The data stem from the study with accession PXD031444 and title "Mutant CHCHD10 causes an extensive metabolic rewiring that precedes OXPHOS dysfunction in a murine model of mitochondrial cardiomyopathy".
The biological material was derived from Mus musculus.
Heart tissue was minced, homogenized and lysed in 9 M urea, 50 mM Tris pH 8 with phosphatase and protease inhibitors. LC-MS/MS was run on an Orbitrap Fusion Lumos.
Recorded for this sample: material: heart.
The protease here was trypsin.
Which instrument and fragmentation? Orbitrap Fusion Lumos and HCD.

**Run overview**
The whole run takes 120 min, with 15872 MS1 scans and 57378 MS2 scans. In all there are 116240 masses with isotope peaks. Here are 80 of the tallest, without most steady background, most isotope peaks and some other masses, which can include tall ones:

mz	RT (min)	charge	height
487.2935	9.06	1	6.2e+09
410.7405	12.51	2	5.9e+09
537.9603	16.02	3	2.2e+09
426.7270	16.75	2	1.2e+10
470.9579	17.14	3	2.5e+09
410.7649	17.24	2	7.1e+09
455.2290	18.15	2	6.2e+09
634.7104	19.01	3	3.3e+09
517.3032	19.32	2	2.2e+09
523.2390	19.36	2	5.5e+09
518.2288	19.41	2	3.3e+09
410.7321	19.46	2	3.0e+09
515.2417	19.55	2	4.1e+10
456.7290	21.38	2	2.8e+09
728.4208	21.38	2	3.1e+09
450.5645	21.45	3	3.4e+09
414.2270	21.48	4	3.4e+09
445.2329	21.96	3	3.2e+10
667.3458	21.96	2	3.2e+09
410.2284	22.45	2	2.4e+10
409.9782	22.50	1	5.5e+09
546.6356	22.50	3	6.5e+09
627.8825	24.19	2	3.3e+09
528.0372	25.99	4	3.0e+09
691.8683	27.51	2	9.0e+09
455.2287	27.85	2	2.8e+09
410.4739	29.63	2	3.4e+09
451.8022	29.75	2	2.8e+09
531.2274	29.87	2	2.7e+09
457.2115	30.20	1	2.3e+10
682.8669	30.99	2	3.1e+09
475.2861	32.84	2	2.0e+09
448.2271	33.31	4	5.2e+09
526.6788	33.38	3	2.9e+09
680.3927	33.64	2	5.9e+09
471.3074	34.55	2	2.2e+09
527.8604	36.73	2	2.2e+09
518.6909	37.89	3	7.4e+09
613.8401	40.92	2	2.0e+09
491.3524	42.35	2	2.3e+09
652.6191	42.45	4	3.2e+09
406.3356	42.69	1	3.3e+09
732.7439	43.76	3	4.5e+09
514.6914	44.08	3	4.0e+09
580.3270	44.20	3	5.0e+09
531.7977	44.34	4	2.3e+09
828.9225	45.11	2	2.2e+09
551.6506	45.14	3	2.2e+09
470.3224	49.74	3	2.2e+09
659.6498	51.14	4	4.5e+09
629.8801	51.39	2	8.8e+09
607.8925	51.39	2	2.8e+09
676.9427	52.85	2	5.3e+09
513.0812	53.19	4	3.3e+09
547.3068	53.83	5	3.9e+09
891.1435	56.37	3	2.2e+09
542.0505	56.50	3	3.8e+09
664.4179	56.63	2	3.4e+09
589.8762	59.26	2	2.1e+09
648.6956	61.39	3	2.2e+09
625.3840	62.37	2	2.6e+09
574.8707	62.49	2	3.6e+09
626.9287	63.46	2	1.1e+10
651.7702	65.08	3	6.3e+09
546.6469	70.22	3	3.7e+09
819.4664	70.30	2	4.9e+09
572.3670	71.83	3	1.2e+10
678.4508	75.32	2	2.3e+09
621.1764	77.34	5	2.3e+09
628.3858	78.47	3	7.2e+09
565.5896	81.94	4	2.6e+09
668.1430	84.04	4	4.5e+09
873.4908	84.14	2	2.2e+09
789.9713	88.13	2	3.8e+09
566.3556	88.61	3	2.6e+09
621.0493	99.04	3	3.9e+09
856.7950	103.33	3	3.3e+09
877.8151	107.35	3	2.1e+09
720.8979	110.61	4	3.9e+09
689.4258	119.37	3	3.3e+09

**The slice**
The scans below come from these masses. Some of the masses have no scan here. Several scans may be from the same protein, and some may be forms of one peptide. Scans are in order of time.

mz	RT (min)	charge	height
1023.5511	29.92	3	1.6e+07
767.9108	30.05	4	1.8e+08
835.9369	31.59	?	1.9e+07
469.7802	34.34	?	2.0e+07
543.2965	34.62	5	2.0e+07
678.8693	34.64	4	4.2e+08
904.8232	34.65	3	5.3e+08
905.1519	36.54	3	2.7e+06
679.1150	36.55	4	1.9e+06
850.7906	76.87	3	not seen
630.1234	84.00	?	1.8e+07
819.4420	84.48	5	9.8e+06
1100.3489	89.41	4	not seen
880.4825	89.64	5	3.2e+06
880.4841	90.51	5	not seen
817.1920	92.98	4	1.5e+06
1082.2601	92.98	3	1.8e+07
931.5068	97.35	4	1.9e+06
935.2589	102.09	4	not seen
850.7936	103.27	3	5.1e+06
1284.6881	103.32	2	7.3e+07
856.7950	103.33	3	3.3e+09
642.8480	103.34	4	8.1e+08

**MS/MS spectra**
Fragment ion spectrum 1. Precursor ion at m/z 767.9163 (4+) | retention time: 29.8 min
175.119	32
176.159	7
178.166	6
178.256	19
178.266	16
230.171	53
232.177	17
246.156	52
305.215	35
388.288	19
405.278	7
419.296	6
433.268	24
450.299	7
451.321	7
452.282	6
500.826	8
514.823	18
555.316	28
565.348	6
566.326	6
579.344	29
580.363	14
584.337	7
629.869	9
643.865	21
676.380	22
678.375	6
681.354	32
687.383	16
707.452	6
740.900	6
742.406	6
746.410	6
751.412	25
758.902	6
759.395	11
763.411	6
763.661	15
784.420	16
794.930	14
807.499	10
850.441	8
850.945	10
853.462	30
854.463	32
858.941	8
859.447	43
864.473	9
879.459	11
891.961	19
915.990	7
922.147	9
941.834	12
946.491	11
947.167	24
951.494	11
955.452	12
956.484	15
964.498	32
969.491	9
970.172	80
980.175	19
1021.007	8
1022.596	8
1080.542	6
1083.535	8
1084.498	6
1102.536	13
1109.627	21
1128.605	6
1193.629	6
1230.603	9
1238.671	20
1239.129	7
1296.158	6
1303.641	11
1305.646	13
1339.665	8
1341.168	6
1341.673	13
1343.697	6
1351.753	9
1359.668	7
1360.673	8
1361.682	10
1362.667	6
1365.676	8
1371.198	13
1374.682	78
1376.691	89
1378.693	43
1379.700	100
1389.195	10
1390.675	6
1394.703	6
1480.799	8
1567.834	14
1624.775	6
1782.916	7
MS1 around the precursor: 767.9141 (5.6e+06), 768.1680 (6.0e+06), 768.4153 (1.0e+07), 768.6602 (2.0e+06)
Fragment ions: y1 at 175.119, y2 at 246.156, cleaved tag at 305.215, a1 at 405.278, b1 at 433.268, b3²⁺ at 514.823, y7²⁺ at 555.316, b4²⁺ at 579.344, b5²⁺ at 643.865, y9²⁺ at 676.380, b6-H2O²⁺ at 678.375, b6²⁺ at 687.383, y10²⁺ at 740.900, b7-H2O²⁺ at 742.406, b7²⁺ at 751.412, p-H2O⁴⁺ at 763.411, p-NH3⁴⁺ at 763.661, y11²⁺ at 784.420, b8²⁺ at 794.930, y4 at 807.499, b9-H2O²⁺ at 850.441, b9-NH3²⁺ at 850.945, K(tmtpro)YEE internal at 854.463, b9²⁺ at 859.447, y17³⁺ at 879.459, y13²⁺ at 891.961, b10²⁺ at 915.990, b16³⁺ at 941.834, y14²⁺ at 956.484, y15²⁺ at 1021.007, y6 at 1022.596, y16²⁺ at 1102.536, y7 at 1109.627, y8 at 1238.671, y9 at 1351.753, y10 at 1480.799, y11 at 1567.834, y13 at 1782.916
Suggested sequence: (tmtpro)-QK(tmtpro)YEESQSELESSQK(tmtpro)EAR
Probability: 99%
Source protein: Myosin-6 (Myh6, Q02566) (or a close relative)

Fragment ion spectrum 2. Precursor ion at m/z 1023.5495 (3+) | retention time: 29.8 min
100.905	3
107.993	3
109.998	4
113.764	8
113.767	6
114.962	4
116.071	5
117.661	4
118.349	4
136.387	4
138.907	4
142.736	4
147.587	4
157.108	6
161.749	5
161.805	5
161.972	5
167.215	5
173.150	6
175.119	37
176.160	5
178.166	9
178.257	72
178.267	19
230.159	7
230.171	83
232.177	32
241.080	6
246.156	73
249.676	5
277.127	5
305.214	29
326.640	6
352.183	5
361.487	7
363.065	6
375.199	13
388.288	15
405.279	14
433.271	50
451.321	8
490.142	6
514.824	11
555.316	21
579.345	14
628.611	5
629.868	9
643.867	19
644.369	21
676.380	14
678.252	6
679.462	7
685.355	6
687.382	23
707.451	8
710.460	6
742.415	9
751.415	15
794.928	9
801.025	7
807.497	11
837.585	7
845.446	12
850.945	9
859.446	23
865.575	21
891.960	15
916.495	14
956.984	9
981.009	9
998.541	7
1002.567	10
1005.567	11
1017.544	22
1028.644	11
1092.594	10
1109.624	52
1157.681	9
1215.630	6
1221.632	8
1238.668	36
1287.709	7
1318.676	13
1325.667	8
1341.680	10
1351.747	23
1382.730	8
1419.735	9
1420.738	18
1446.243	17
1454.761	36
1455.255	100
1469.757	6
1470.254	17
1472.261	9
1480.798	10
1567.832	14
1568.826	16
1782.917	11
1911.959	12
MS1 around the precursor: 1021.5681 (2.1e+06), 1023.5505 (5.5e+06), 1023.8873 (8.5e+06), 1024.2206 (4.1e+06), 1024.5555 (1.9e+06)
The same neutral mass as scan 1, at another charge and at about the same time. Shared peaks include that scan's y7²⁺, y8, y9, y9²⁺, y10, y11, y13 and y13²⁺.
Fragment ions: y1-H2O at 157.108, y1 at 175.119, y2 at 246.156, cleaved tag at 305.214, y3 at 375.199, a1 at 405.279, b1 at 433.271, b3²⁺ at 514.824, y7²⁺ at 555.316, b4²⁺ at 579.345, b5²⁺ at 643.867, b5²⁺ 13C at 644.369, y9²⁺ at 676.380, b6²⁺ at 687.382, b7²⁺ at 751.415, b8²⁺ at 794.928, y4 at 807.497, a2 at 837.585, b9²⁺ at 859.446, b2 at 865.575, y13²⁺ at 891.960, y6-NH3 at 1005.567, p-H2O³⁺ at 1017.544, b3 at 1028.644, y7-NH3 at 1092.594, y7 at 1109.624, b4 at 1157.681, y8-NH3 at 1221.632, y8 at 1238.668, y17²⁺ at 1318.676, y9 at 1351.747, y10 at 1480.798, y11 at 1567.832, y11 13C at 1568.826, y13 at 1782.917, y14 at 1911.959
Suggested sequence: (tmtpro)-QK(tmtpro)YEESQSELESSQK(tmtpro)EAR
Probability: 99%
Source protein: Myosin-6 (Myh6, Q02566) (or a close relative)

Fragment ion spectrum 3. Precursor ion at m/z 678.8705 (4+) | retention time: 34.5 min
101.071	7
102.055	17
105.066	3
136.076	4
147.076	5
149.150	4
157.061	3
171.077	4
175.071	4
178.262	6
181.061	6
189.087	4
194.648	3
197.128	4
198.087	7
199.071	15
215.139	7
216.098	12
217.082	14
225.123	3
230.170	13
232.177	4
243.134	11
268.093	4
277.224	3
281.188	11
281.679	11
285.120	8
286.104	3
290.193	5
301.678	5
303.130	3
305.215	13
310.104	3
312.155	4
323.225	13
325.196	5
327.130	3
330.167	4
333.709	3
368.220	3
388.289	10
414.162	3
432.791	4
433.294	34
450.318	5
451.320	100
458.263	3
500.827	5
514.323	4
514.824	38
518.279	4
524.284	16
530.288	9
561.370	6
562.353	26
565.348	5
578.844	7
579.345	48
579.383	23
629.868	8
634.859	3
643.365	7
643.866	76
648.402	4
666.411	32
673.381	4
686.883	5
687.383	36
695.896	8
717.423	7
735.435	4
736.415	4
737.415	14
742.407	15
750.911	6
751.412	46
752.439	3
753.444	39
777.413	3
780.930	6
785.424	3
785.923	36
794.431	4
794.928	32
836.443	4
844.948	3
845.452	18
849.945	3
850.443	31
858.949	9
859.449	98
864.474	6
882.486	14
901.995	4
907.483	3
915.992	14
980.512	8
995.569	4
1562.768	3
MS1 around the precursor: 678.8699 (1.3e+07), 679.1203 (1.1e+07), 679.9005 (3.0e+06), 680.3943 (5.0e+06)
Compared with scan 2, the neutral mass is about 356.17 Da lighter. Recurring here: that scan's b3²⁺, b4²⁺, b5²⁺, b6²⁺, b7²⁺, b8²⁺ and b9²⁺. Moved by the same mass: scan 2's y4 to 451.320 (y1 here), y7 to 753.444 (y4 here), y8 to 882.486 (y5 here), y9 to 995.569 (y6 here).
Fragment ions: imm Q at 101.071, imm E at 102.055, imm Y at 136.076, SS-CO internal at 147.076, SS-H2O internal at 157.061, SS internal at 175.071, ES-CO internal at 189.087, SQ-H2O internal at 198.087, ES-H2O internal at 199.071, EL-CO internal at 215.139, SQ internal at 216.098, ES internal at 217.082, EL-H2O internal at 225.123, EL internal at 243.134, y2-NH3²⁺ at 281.679, SQS-H2O internal at 285.120, y2²⁺ at 290.193, SQS internal at 303.130, cleaved tag at 305.215, SEL-H2O internal at 312.155, y3-NH3²⁺ at 325.196, SEL internal at 330.167, y3²⁺ at 333.709, y4-H2O²⁺ at 368.220, b2²⁺ at 433.294, y1 at 451.320, b3²⁺ at 514.824, y2-H2O at 561.370, y2-NH3 at 562.353, b4²⁺ at 579.345, y2 at 579.383, b5-H2O²⁺ at 634.859, b5²⁺ at 643.866, y3-H2O at 648.402, y3 at 666.411, b6²⁺ at 687.383, y4-H2O at 735.435, y4-NH3 at 736.415, b7-H2O²⁺ at 742.407, b7²⁺ at 751.412, y4 at 753.444, b8-H2O²⁺ at 785.923, b8²⁺ at 794.928, b9-H2O²⁺ at 850.443, b9²⁺ at 859.449, y5-H2O at 864.474, y5 at 882.486, b10-NH3²⁺ at 907.483, b10²⁺ at 915.992, b11²⁺ at 980.512, y6 at 995.569
Suggested sequence: (tmtpro)-QK(tmtpro)YEESQSELESSQK(tmtpro)
Probability: 99%
Source protein: Myosin-6 (Myh6, Q02566) (or a close relative)

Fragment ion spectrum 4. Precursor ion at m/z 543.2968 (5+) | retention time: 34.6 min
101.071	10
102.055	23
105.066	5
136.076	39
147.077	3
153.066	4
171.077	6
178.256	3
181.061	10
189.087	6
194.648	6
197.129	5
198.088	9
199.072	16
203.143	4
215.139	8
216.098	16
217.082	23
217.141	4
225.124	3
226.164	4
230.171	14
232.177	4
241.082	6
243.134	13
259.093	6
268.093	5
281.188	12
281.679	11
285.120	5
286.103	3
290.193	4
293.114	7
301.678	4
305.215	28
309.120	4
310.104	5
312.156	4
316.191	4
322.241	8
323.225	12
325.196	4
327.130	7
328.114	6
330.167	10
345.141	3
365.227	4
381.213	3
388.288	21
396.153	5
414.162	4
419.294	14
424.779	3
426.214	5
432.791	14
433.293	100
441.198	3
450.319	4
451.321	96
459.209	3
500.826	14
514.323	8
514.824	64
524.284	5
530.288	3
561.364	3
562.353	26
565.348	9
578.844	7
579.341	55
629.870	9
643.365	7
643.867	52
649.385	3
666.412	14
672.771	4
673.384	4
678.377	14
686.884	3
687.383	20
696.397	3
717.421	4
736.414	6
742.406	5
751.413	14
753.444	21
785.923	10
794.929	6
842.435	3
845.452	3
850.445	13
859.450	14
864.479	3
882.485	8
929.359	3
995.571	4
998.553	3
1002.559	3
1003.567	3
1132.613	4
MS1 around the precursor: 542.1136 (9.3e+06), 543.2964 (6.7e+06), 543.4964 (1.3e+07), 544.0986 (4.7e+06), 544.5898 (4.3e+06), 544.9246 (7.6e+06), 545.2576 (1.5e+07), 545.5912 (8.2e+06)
The same neutral mass as scan 3, in a different charge state and at about the same time. The peaks in common include that scan's b8²⁺, b9²⁺, y1, y2²⁺, y3, y4, y5 and y6.
Fragment ions: imm Q at 101.071, imm E at 102.055, imm Y at 136.076, ES-CO internal at 189.087, SQ-H2O internal at 198.088, ES-H2O internal at 199.072, EL-CO internal at 215.139, SQ internal at 216.098, ES internal at 217.082, EL-H2O internal at 225.124, y1²⁺ at 226.164, EE-H2O internal at 241.082, EL internal at 243.134, EE internal at 259.093, y2-NH3²⁺ at 281.679, y2²⁺ at 290.193, YE internal at 293.114, cleaved tag at 305.215, SEL-H2O internal at 312.156, y3-NH3²⁺ at 325.196, ESQ-H2O internal at 327.130, SEL internal at 330.167, ESQ internal at 345.141, b2-NH3²⁺ at 424.779, b2²⁺ at 433.293, y1 at 451.321, SELE internal at 459.209, b3²⁺ at 514.824, y2-NH3 at 562.353, b4²⁺ at 579.341, b5²⁺ at 643.867, y3-NH3 at 649.385, y3 at 666.412, b6-H2O²⁺ at 678.377, b6²⁺ at 687.383, y4-NH3 at 736.414, b7-H2O²⁺ at 742.406, b7²⁺ at 751.413, y4 at 753.444, b8-H2O²⁺ at 785.923, b8²⁺ at 794.929, b9-H2O²⁺ at 850.445, b9²⁺ at 859.450, y5-H2O at 864.479, y5 at 882.485, y6 at 995.571
Suggested sequence: (tmtpro)-QK(tmtpro)YEESQSELESSQK(tmtpro)
Probability: 99%
Source protein: Myosin-6 (Myh6, Q02566) (or a close relative)

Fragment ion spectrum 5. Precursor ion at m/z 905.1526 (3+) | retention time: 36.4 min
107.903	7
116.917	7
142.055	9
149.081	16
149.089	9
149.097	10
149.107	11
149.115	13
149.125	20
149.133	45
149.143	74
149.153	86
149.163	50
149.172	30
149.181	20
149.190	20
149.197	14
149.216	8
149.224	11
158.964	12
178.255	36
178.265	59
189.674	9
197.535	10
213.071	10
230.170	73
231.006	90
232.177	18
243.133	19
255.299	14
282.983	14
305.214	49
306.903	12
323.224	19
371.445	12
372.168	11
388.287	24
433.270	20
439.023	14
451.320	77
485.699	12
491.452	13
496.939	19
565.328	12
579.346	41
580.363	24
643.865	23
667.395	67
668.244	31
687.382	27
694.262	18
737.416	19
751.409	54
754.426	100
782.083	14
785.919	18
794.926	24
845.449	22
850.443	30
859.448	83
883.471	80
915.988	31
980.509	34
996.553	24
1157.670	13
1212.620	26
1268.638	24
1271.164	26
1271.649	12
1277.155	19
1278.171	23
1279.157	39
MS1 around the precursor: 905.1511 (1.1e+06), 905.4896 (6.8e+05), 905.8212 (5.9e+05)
Relative to scan 3, the neutral mass is about 0.98 Da heavier. Recurring here: scan 3's b5²⁺, b6²⁺, b7²⁺, b8²⁺, b9²⁺, b10²⁺, b11²⁺ and y1. Shifted by that mass: that scan's y2 to 580.363, y3 to 667.395, y4 to 754.426, y5 to 883.471, y6 to 996.553.
Fragment ions: cleaved tag at 305.214, b1 at 433.270, y1 at 451.320, b4²⁺ at 579.346, y2 at 580.363, b5²⁺ at 643.865, y3 at 667.395, b6²⁺ at 687.382, b7²⁺ at 751.409, y4 at 754.426, b8-H2O²⁺ at 785.919, b8²⁺ at 794.926, b9-H2O²⁺ at 850.443, b9²⁺ at 859.448, y5 at 883.471, b10²⁺ at 915.988, b11²⁺ at 980.509, y6 at 996.553, b4 at 1157.670, y8 at 1212.620
Suggested sequence: (tmtpro)-QK(tmtpro)YEESQSELESSQ(deam)K(tmtpro)
Probability: 99%
Source protein: Myosin-6 (Myh6, Q02566) (or a close relative)

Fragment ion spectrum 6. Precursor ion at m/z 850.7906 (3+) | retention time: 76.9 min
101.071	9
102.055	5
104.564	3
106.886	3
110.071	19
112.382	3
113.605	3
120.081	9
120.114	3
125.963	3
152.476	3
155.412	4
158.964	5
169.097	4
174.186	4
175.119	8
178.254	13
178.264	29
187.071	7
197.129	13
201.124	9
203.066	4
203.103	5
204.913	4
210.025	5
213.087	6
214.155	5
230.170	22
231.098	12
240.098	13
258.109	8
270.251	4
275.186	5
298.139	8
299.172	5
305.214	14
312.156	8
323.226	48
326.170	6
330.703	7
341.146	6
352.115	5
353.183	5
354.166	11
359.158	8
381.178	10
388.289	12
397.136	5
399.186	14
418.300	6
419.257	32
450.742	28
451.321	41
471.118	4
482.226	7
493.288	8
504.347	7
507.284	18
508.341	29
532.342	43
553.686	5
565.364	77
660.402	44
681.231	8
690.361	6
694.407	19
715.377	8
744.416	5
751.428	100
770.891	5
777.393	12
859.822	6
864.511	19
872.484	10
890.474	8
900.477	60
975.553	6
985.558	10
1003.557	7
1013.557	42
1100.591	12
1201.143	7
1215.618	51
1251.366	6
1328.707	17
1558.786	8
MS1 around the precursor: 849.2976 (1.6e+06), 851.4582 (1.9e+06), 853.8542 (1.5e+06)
Fragment ions: imm Q at 101.071, imm E at 102.055, GE internal at 187.071, IS internal at 201.124, SD internal at 203.066, TE-CO internal at 203.103, TE-H2O internal at 213.087, TE internal at 231.098, QE(-h2o) internal at 240.098, EQ internal at 258.109, QLG internal at 299.172, cleaved tag at 305.214, TEQ-H2O internal at 341.146, LQE(-h2o) internal at 353.183, E(-h2o)EI internal at 354.166, TEQ internal at 359.158, b1 at 419.257, y1 at 451.321, LQE(-h2o)E internal at 482.226, a2 at 504.347, y2 at 508.341, b2 at 532.342, y3 at 565.364, b3 at 660.402, y4 at 694.407, y5 at 751.428, y6 at 864.511, a5 at 872.484, y14²⁺ at 890.474, b5 at 900.477, y7-NH3 at 975.553, a6 at 985.558, b6 at 1013.557, b7 at 1100.591, b8 at 1215.618, b9 at 1328.707, b11 at 1558.786
Suggested sequence: (tmtpro)-NLQE(-h2o)EISDLTEQLGEGGK(tmtpro)
Probability: 45%
Could also be: (tmtpro)-NLQEE(-h2o)ISDLTEQLGEGGK(tmtpro) [40%]
The fragments leave the site open.
Source protein: Myosin-6 (Myh6, Q02566)

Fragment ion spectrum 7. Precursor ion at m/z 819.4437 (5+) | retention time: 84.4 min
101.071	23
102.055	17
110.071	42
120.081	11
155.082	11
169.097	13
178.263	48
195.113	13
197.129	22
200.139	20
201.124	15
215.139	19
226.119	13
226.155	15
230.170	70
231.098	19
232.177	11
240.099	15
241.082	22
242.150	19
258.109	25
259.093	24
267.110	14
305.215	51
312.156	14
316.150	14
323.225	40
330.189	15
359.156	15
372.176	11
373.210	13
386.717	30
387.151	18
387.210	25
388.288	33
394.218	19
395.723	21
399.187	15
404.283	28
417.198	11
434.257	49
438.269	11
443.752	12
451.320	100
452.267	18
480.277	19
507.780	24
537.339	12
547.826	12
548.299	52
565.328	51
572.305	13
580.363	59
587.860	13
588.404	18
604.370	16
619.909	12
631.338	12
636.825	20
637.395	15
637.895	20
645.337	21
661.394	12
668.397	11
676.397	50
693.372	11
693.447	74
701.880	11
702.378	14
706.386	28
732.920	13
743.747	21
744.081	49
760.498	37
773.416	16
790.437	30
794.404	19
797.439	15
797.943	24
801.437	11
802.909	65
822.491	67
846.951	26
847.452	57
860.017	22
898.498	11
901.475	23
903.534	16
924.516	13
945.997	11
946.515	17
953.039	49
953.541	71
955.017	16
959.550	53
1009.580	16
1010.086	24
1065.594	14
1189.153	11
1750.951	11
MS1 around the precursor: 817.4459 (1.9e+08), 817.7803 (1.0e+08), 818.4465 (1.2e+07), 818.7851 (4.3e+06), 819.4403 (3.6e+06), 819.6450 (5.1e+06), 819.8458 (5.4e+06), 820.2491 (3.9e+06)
Fragment ions: imm Q at 101.071, a1 at 102.055, imm H at 110.071, cleaved tag at 305.215, ISD internal at 316.150, b3-NH3²⁺ at 330.189, TEQ internal at 359.156, EEI internal at 372.176, b4-H2O²⁺ at 386.717, QEE internal at 387.151, b4-NH3²⁺ at 387.210, b4²⁺ at 395.723, SDLT internal at 417.198, b5-NH3²⁺ at 443.752, y1 at 451.320, b5²⁺ at 452.267, y5²⁺ at 480.277, b6-NH3²⁺ at 507.780, b7-NH3²⁺ at 572.305, y2 at 580.363, GK(tmtpro)N internal at 604.370, b8-NH3²⁺ at 636.825, b8²⁺ at 645.337, NK(tmtpro)N internal at 661.394, b3 at 676.397, b9-NH3²⁺ at 693.372, y3 at 693.447, b9²⁺ at 701.880, b9²⁺ 13C at 702.378, b4-NH3 at 773.416, b4 at 790.437, b11²⁺ at 802.909, y4 at 822.491, y12²⁺ at 953.039, y12²⁺ 13C at 953.541, y5 at 959.550, y13²⁺ at 1009.580, y13²⁺ 13C at 1010.086
Suggested sequence: ENK(tmtpro)NLQEEISDLTEQLGEGGK(tmtpro)NVHELEK(tmtpro)
Probability: 99%
Source protein: Myosin-6 (Myh6, Q02566)

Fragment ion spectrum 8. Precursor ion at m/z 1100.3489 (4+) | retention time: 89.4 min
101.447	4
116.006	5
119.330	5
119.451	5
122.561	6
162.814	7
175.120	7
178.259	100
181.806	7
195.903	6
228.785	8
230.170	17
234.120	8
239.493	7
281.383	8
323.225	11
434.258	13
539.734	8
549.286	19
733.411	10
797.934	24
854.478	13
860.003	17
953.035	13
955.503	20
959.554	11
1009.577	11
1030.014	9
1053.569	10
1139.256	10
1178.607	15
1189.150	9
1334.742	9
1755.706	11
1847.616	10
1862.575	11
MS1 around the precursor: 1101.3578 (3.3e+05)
Compared with scan 7, the neutral mass is about 305.18 Da heavier. Recurring here: scan 7's y5, y12²⁺ and y13²⁺. Moved by the same mass, divided by the ion's charge: scan 7's b8²⁺ to 797.934, b9²⁺ to 854.478, b11²⁺ to 955.503.
Fragment ions: b1 at 434.258, b2 at 549.286, b7²⁺ at 733.411, b8²⁺ at 797.934, b9²⁺ at 854.478, y10²⁺ at 860.003, y12²⁺ at 953.035, b11²⁺ at 955.503, y5 at 959.554, y13²⁺ at 1009.577, b13-H2O²⁺ at 1053.569
Suggested sequence: (tmtpro)-EN(deam)K(tmtpro)NLQEEISDLTEQLGEGGK(tmtpro)NVHELEK(tmtpro)
Probability: 80%
Could also be: (tmtpro)-ENK(tmtpro)N(deam)LQEEISDLTEQLGEGGK(tmtpro)NVHELEK(tmtpro) [5%]
The fragments leave the site open.
Source protein: Myosin-6 (Myh6, Q02566)

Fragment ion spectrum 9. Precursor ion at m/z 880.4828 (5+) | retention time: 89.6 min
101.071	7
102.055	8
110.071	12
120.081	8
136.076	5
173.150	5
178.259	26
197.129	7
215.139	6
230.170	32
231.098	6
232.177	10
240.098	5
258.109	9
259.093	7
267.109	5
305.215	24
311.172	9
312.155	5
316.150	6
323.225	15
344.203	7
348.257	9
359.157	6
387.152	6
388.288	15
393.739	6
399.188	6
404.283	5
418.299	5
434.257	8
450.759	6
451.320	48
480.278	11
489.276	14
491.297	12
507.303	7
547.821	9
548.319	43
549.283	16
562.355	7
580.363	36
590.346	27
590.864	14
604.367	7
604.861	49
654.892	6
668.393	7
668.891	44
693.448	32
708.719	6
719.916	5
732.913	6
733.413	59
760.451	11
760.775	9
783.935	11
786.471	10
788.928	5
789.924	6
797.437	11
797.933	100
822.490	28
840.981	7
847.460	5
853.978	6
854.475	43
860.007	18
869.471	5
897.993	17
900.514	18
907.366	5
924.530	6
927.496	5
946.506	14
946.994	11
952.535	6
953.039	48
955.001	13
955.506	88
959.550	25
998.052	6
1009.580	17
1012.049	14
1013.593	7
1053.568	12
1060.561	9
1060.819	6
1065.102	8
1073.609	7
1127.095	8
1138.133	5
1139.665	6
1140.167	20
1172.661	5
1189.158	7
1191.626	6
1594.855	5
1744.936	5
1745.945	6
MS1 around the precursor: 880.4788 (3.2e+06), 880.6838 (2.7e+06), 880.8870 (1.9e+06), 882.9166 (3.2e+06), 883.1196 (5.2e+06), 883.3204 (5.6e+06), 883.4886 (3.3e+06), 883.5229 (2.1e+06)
Against scan 7, this peptide measures about 305.20 Da heavier. Shared peaks include scan 7's y1, y2, y3, y4, y5, y5²⁺, y12²⁺ and y13²⁺. Shifted by that mass, divided by the ion's charge: that scan's b4²⁺ to 548.319, b5²⁺ to 604.861, b8²⁺ to 797.933, b9²⁺ to 854.475, b11²⁺ to 955.506.
Fragment ions: imm Q at 101.071, imm E at 102.055, imm H at 110.071, LT-H2O internal at 197.129, LT internal at 215.139, TE internal at 231.098, QE-H2O internal at 240.098, QE internal at 258.109, EE internal at 259.093, HE internal at 267.109, cleaved tag at 305.215, ISD internal at 316.150, TEQ internal at 359.157, QEE internal at 387.152, b1 at 434.257, y1 at 451.320, y5²⁺ at 480.278, b3²⁺ at 491.297, b4²⁺ at 548.319, b2 at 549.283, y2-H2O at 562.355, y2 at 580.363, b5²⁺ at 604.861, b6²⁺ at 668.891, y3 at 693.448, b7²⁺ at 733.413, b8-H2O²⁺ at 788.928, b8²⁺ at 797.933, y4 at 822.490, b9²⁺ at 854.475, y10²⁺ at 860.007, b10²⁺ at 897.993, y11²⁺ at 924.530, b11-H2O²⁺ at 946.506, b11-NH3²⁺ at 946.994, y12²⁺ at 953.039, b11²⁺ at 955.506, y5 at 959.550, y13²⁺ at 1009.580, b12²⁺ at 1012.049, b13-H2O²⁺ at 1053.568, y14-NH3²⁺ at 1065.102, y14²⁺ at 1073.609, b14²⁺ at 1127.095, y15²⁺ at 1138.133, y7 at 1172.661, b8 at 1594.855
Suggested sequence: (tmtpro)-EN(deam)K(tmtpro)NLQEEISDLTEQLGEGGK(tmtpro)NVHELEK(tmtpro)
Probability: 98%
Source protein: Myosin-6 (Myh6, Q02566)

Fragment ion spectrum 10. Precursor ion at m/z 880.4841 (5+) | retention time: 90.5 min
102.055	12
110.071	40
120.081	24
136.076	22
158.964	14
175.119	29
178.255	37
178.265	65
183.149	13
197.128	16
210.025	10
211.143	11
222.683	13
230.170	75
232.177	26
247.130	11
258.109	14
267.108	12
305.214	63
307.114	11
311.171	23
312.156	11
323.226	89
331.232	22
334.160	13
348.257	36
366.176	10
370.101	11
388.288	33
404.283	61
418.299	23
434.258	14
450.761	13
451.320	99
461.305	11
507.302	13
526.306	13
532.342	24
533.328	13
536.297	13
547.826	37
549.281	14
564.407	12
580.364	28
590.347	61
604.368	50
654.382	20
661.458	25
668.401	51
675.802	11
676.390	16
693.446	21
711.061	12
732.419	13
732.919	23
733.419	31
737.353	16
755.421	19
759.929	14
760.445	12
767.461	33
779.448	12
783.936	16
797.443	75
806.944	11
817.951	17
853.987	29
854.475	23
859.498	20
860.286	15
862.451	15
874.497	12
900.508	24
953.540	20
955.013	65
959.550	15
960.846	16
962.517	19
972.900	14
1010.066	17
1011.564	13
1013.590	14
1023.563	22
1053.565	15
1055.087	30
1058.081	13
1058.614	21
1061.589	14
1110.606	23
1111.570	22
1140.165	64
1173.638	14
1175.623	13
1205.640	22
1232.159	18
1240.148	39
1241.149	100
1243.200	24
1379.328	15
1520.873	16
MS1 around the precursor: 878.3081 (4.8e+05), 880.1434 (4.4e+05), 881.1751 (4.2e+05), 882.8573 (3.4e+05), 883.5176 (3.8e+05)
The same precursor as scan 9. A modification may sit on another residue here, which would move the fragments between the two sites. The peaks in common include that scan's b1, y1, y2, y3 and y5.
Fragment ions: imm E at 102.055, imm H at 110.071, cleaved tag at 305.214, VHE internal at 366.176, b1 at 434.258, y1 at 451.320, b4²⁺ at 547.826, y2 at 580.364, b5²⁺ at 604.368, b6²⁺ at 668.401, y3 at 693.446, b7²⁺ at 732.919, b7²⁺ 13C at 733.419, b8²⁺ at 797.443, b9²⁺ at 853.987, y12²⁺ at 953.540, b11²⁺ at 955.013, y5 at 959.550, y13²⁺ at 1010.066, b12²⁺ at 1011.564, b13-NH3²⁺ at 1053.565, y6 at 1058.614, y7 at 1173.638
Suggested sequence: (tmtpro)-ENK(tmtpro)NLQEEISDLTEQLGEGGK(tmtpro)N(deam)VHELEK(tmtpro)
Probability: 95%
Source protein: Myosin-6 (Myh6, Q02566)

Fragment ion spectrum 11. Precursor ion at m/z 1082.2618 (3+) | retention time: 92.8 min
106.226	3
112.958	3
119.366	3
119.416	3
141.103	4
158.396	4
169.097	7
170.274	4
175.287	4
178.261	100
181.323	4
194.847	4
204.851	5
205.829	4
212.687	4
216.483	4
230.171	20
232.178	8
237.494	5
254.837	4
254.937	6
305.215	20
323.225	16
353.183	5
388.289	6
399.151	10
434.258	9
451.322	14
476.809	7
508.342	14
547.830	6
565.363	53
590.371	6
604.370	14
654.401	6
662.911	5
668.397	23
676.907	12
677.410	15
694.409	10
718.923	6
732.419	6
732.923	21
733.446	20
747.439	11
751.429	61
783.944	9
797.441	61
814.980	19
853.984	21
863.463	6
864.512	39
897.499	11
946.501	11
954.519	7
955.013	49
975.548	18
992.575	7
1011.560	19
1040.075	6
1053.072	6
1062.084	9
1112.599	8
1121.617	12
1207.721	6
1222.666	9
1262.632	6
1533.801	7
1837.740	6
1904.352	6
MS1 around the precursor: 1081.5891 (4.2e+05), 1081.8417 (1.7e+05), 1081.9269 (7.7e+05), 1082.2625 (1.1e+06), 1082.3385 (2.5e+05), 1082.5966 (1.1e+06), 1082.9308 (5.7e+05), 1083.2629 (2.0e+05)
Fragment ions: cleaved tag at 305.215, b1 at 434.258, y1 at 451.322, y2 at 508.342, b4²⁺ at 547.830, y3 at 565.363, b5²⁺ at 604.370, b6²⁺ at 668.397, y4 at 694.409, b7²⁺ at 732.923, y5 at 751.429, b8²⁺ at 797.441, b9²⁺ at 853.984, y6 at 864.512, b10²⁺ at 897.499, b11-NH3²⁺ at 946.501, b11²⁺ at 955.013, y7-NH3 at 975.548, y7 at 992.575, b12²⁺ at 1011.560, b13-H2O²⁺ at 1053.072, b13²⁺ at 1062.084, y8 at 1121.617, b5 at 1207.721, y9 at 1222.666
Suggested sequence: (tmtpro)-ENK(tmtpro)NLQEEISDLTEQLGEGGK(tmtpro) selected as M+1
Probability: 99%
Source protein: Myosin-6 (Myh6, Q02566)

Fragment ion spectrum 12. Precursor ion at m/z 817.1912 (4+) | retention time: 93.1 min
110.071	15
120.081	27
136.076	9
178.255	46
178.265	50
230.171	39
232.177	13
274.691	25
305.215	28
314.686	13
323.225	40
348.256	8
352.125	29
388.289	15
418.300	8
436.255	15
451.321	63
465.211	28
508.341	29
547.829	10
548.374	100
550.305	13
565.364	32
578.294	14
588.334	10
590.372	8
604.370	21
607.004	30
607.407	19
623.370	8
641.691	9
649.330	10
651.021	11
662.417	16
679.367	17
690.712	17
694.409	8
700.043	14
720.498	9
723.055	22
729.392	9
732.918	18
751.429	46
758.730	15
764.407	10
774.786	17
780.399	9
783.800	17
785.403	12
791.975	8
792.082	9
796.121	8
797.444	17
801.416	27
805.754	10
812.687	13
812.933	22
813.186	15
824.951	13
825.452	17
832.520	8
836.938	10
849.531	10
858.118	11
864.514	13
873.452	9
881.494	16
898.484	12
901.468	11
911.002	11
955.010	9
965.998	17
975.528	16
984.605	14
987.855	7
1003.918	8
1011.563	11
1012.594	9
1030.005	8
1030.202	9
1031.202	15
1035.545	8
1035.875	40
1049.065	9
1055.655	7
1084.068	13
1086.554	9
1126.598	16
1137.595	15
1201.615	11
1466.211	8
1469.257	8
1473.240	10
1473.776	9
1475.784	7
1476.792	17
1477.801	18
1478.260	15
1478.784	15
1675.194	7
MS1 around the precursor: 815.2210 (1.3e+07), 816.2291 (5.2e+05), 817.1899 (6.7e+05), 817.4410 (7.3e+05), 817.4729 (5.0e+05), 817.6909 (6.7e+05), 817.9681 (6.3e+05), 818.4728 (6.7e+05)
Relative to scan 10, the neutral mass is about 1132.65 Da lighter. Shared peaks include scan 10's b4²⁺, b5²⁺, b7²⁺, b8²⁺, b11²⁺, b12²⁺ and y1.
Fragment ions: cleaved tag at 305.215, y1 at 451.321, y2 at 508.341, b4²⁺ at 547.829, y3 at 565.364, b5²⁺ at 604.370, y10²⁺ at 679.367, y4 at 694.409, b7²⁺ at 732.918, y5 at 751.429, y12²⁺ at 780.399, b8²⁺ at 797.444, p-H2O⁴⁺ at 812.687, p-NH3⁴⁺ at 812.933, p-NH3⁴⁺ 13C at 813.186, y13²⁺ at 836.938, y6 at 864.514, y14²⁺ at 901.468, b11²⁺ at 955.010, b12²⁺ at 1011.563, y16²⁺ at 1030.005, y17²⁺ at 1086.554, b14²⁺ at 1137.595, b15²⁺ at 1201.615
Suggested sequence: (tmtpro)-ENK(tmtpro)NLQEEISDLTEQLGEGGK(tmtpro) and a sodium ion in place of a proton (+21.982 Da), position not fixed by the fragments
Probability: 90%
Source protein: Myosin-6 (Myh6, Q02566)

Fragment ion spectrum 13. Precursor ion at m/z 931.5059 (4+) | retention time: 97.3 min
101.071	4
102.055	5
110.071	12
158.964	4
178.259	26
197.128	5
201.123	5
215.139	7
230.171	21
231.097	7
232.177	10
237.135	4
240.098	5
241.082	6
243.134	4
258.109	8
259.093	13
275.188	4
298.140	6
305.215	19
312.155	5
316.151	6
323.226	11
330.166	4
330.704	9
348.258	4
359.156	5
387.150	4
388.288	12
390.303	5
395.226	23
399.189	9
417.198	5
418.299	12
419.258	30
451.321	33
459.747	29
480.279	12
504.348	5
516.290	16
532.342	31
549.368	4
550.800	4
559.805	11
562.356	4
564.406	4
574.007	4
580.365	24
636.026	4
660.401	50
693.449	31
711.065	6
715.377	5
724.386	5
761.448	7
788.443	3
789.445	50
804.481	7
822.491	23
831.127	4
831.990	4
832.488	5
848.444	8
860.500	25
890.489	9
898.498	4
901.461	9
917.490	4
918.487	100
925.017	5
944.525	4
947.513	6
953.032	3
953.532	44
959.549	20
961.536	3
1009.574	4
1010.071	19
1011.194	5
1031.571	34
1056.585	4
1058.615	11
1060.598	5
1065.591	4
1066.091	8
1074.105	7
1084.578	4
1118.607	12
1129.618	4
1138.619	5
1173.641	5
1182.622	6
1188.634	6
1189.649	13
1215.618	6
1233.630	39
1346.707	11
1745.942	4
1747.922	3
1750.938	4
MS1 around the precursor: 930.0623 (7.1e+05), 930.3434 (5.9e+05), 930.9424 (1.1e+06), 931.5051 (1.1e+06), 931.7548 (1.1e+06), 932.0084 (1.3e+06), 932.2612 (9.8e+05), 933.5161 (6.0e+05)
Compared with scan 9, this peptide measures about 675.38 Da lighter. The peaks in common include that scan's y1, y2, y3, y4, y5 and y5²⁺.
Fragment ions: imm Q at 101.071, imm E at 102.055, imm H at 110.071, LT-H2O internal at 197.128, IS internal at 201.123, LT internal at 215.139, TE internal at 231.097, VH internal at 237.135, QE-H2O internal at 240.098, EE-H2O internal at 241.082, EI internal at 243.134, QE internal at 258.109, EE internal at 259.093, ISD-H2O internal at 298.140, cleaved tag at 305.215, EIS-H2O internal at 312.155, ISD internal at 316.151, EIS internal at 330.166, TEQ internal at 359.156, QEE internal at 387.150, SDLT internal at 417.198, b1 at 419.258, y1 at 451.321, y5²⁺ at 480.279, a2 at 504.348, b2 at 532.342, y2-H2O at 562.356, y10³⁺ at 574.007, y2 at 580.365, y12³⁺ at 636.026, b3 at 660.401, y3 at 693.449, a4 at 761.448, b4 at 789.445, y4-H2O at 804.481, y4 at 822.491, y9²⁺ at 831.990, y9²⁺ 13C at 832.488, y10²⁺ at 860.500, a5 at 890.489, b5-NH3 at 901.461, b5 at 918.487, y11²⁺ at 925.017, y12-H2O²⁺ at 944.525, y12²⁺ at 953.532, y5 at 959.549, y13²⁺ at 1010.071, b6 at 1031.571, y6 at 1058.615, y14-NH3²⁺ at 1065.591, y14-NH3²⁺ 13C at 1066.091, y14²⁺ at 1074.105, b7 at 1118.607, y15-H2O²⁺ at 1129.618, y15²⁺ at 1138.619, y7 at 1173.641, b8-H2O at 1215.618, b8 at 1233.630, b9 at 1346.707
Suggested sequence: (tmtpro)-NLQEEISDLTEQLGEGGK(tmtpro)N(deam)VHELEK(tmtpro)
Probability: 99%
Source protein: Myosin-6 (Myh6, Q02566)

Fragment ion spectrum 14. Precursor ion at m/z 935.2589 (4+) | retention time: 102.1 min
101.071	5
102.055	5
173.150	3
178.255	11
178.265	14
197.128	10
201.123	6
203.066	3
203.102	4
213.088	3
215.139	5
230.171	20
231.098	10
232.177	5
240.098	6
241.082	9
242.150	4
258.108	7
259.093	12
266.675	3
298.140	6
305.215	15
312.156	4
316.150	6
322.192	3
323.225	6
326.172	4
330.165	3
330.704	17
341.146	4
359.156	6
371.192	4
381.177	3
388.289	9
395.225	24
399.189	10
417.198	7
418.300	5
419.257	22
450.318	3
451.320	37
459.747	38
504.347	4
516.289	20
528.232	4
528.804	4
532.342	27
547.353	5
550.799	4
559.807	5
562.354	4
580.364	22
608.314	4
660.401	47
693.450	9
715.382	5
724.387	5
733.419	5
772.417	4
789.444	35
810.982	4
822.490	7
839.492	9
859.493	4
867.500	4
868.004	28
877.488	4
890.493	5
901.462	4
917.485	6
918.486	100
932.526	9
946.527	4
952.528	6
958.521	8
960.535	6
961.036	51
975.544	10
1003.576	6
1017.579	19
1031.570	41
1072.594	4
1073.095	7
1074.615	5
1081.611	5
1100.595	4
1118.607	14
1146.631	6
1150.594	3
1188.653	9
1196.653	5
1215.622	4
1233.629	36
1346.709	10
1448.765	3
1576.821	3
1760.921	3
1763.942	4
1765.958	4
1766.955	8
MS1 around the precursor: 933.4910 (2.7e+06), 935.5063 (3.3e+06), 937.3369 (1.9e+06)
Against scan 13, the neutral mass is about 15.01 Da heavier. Recurring here: scan 13's b6, b7, b8, b9, y1, y2, y3 and y4. Moved by the same mass, divided by the ion's charge: scan 13's y7 to 1188.653, y9²⁺ to 839.492, y10²⁺ to 868.004, y11²⁺ to 932.526, y12²⁺ to 961.036.
Fragment ions: imm Q at 101.071, imm E at 102.055, LT-H2O internal at 197.128, IS internal at 201.123, SD internal at 203.066, TE-CO internal at 203.102, TE-H2O internal at 213.088, LT internal at 215.139, TE internal at 231.098, QE-H2O internal at 240.098, EE-H2O internal at 241.082, LQ internal at 242.150, QE internal at 258.108, EE internal at 259.093, ISD-H2O internal at 298.140, cleaved tag at 305.215, EIS-H2O internal at 312.156, ISD internal at 316.150, EIS internal at 330.165, TEQ-H2O internal at 341.146, TEQ internal at 359.156, LQE internal at 371.192, SDLT internal at 417.198, b1 at 419.257, y1 at 451.320, a2 at 504.347, y6-H2O²⁺ at 528.804, b2 at 532.342, K(tmtpro)N internal at 547.353, y2-H2O at 562.354, y2 at 580.364, b3 at 660.401, y3 at 693.450, b4-NH3 at 772.417, b4 at 789.444, y8²⁺ at 810.982, y4 at 822.490, y9²⁺ at 839.492, y10-NH3²⁺ at 859.493, y10²⁺ at 868.004, a5 at 890.493, b5-NH3 at 901.462, b5 at 918.486, y11²⁺ at 932.526, y12-NH3²⁺ at 952.528, y5-NH3 at 958.521, y12²⁺ at 961.036, y5 at 975.544, a6 at 1003.576, y13²⁺ at 1017.579, b6 at 1031.570, y14-H2O²⁺ at 1072.594, y14-NH3²⁺ at 1073.095, y6 at 1074.615, y14²⁺ at 1081.611, b7-H2O at 1100.595, b7 at 1118.607, y7 at 1188.653, y16²⁺ at 1196.653, b8-H2O at 1215.622, b8 at 1233.629, b9 at 1346.709
Suggested sequence: (tmtpro)-NLQEEISDLTEQLGEGGK(tmtpro)NVH(ox)ELEK(tmtpro)
Probability: 90%
Source protein: Myosin-6 (Myh6, Q02566)

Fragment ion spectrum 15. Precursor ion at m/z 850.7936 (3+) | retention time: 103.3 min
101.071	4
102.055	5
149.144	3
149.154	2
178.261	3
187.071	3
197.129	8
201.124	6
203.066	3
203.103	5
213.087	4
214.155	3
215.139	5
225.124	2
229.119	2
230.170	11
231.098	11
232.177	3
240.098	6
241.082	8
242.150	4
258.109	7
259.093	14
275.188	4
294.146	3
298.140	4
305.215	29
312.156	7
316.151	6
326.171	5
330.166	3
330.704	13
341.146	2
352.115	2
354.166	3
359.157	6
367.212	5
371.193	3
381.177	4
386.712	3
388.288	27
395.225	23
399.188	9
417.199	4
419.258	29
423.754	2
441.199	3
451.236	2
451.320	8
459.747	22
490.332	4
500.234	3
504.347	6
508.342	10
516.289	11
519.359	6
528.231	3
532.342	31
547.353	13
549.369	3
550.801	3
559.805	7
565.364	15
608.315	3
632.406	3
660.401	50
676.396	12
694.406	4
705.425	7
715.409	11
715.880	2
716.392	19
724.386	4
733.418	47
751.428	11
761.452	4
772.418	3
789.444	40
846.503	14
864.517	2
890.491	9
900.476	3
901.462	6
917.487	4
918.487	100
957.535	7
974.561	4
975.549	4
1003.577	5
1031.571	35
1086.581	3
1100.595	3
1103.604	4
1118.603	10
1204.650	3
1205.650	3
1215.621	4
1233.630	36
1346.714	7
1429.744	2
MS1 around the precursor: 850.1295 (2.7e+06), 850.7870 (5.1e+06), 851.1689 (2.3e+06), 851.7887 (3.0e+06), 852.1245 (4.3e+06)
Fragment ions: none
Suggested sequence: unassigned

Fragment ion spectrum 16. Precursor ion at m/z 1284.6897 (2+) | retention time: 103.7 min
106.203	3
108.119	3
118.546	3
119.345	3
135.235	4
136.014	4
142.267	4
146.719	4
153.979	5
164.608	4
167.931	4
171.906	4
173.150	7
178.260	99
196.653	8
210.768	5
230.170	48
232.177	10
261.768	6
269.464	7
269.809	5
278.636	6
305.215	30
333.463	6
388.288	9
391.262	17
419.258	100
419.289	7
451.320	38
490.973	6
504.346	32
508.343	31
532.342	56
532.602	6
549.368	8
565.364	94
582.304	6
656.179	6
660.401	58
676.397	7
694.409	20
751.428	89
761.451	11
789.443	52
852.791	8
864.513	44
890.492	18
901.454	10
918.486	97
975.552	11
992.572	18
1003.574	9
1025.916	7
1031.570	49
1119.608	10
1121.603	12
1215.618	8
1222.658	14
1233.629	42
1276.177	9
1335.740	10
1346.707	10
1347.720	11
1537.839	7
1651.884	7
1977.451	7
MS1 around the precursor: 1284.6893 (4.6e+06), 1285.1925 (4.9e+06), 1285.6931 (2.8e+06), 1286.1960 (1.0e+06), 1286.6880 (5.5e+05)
Relative to scan 12, this peptide measures about 697.37 Da lighter. The peaks in common include scan 12's y1, y2, y3, y4, y5 and y6.
Fragment ions: cleaved tag at 305.215, a1 at 391.262, b1 at 419.258, y1 at 451.320, a2 at 504.346, y2 at 508.343, b2 at 532.342, y3 at 565.364, b3 at 660.401, y4-H2O at 676.397, y4 at 694.409, y5 at 751.428, a4 at 761.451, b4 at 789.443, y6 at 864.513, a5 at 890.492, b5-NH3 at 901.454, b5 at 918.486, y7-NH3 at 975.552, y7 at 992.572, a6 at 1003.574, b6 at 1031.570, y8 at 1121.603, b8-H2O at 1215.618, y9 at 1222.658, b8 at 1233.629, p-NH3²⁺ at 1276.177, y10 at 1335.740, b9 at 1346.707, b9 13C at 1347.720
Suggested sequence: (tmtpro)-NLQEEISDLTEQLGEGGK(tmtpro)
Probability: 99%
Source protein: Myosin-6 (Myh6, Q02566)

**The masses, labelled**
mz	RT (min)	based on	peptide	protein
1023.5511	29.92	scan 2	(tmtpro)-QK(tmtpro)YEESQSELESSQK(tmtpro)EAR	Myh6 (or a close relative)
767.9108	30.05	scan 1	(tmtpro)-QK(tmtpro)YEESQSELESSQK(tmtpro)EAR	Myh6 (or a close relative)
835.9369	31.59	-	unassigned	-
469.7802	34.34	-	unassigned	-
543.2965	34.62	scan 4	(tmtpro)-QK(tmtpro)YEESQSELESSQK(tmtpro)	Myh6 (or a close relative)
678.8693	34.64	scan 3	(tmtpro)-QK(tmtpro)YEESQSELESSQK(tmtpro)	Myh6 (or a close relative)
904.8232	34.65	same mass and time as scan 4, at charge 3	(tmtpro)-QK(tmtpro)YEESQSELESSQK(tmtpro)	Myh6 (or a close relative)
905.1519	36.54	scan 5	(tmtpro)-QK(tmtpro)YEESQSELESSQ(deam)K(tmtpro)	Myh6 (or a close relative)
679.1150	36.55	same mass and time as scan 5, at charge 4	(tmtpro)-QK(tmtpro)YEESQSELESSQ(deam)K(tmtpro)	Myh6 (or a close relative)
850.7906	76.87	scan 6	(tmtpro)-NLQE(-h2o)EISDLTEQLGEGGK(tmtpro) (site uncertain)	Myh6
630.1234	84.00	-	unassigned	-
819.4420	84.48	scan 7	ENK(tmtpro)NLQEEISDLTEQLGEGGK(tmtpro)NVHELEK(tmtpro)	Myh6
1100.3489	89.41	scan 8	(tmtpro)-EN(deam)K(tmtpro)NLQEEISDLTEQLGEGGK(tmtpro)NVHELEK(tmtpro) (site uncertain)	Myh6
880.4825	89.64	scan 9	(tmtpro)-EN(deam)K(tmtpro)NLQEEISDLTEQLGEGGK(tmtpro)NVHELEK(tmtpro)	Myh6
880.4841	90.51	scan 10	(tmtpro)-ENK(tmtpro)NLQEEISDLTEQLGEGGK(tmtpro)N(deam)VHELEK(tmtpro)	Myh6
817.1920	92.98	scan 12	(tmtpro)-ENK(tmtpro)NLQEEISDLTEQLGEGGK(tmtpro) with a sodium ion in place of a proton (+21.982 Da) (unlocalised)	Myh6
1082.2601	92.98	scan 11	(tmtpro)-ENK(tmtpro)NLQEEISDLTEQLGEGGK(tmtpro) selected as M+1	Myh6
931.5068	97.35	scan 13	(tmtpro)-NLQEEISDLTEQLGEGGK(tmtpro)N(deam)VHELEK(tmtpro)	Myh6
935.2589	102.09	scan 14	(tmtpro)-NLQEEISDLTEQLGEGGK(tmtpro)NVH(ox)ELEK(tmtpro)	Myh6
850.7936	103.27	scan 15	unassigned	-
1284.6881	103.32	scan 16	(tmtpro)-NLQEEISDLTEQLGEGGK(tmtpro)	Myh6
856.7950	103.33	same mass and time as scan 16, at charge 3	(tmtpro)-NLQEEISDLTEQLGEGGK(tmtpro)	Myh6
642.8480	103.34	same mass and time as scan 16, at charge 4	(tmtpro)-NLQEEISDLTEQLGEGGK(tmtpro)	Myh6

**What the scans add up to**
- Scans 1, 2, 3, 4, 5, 6, 7, 8, 9, 10, 11, 12, 13, 14 and 16: 6 peptides of Myosin-6 (Myh6, Q02566). These scans cover residues 1460-1477 and 1503-1530 of its 1938 residues. 2 of the peptides could also come from a close relative.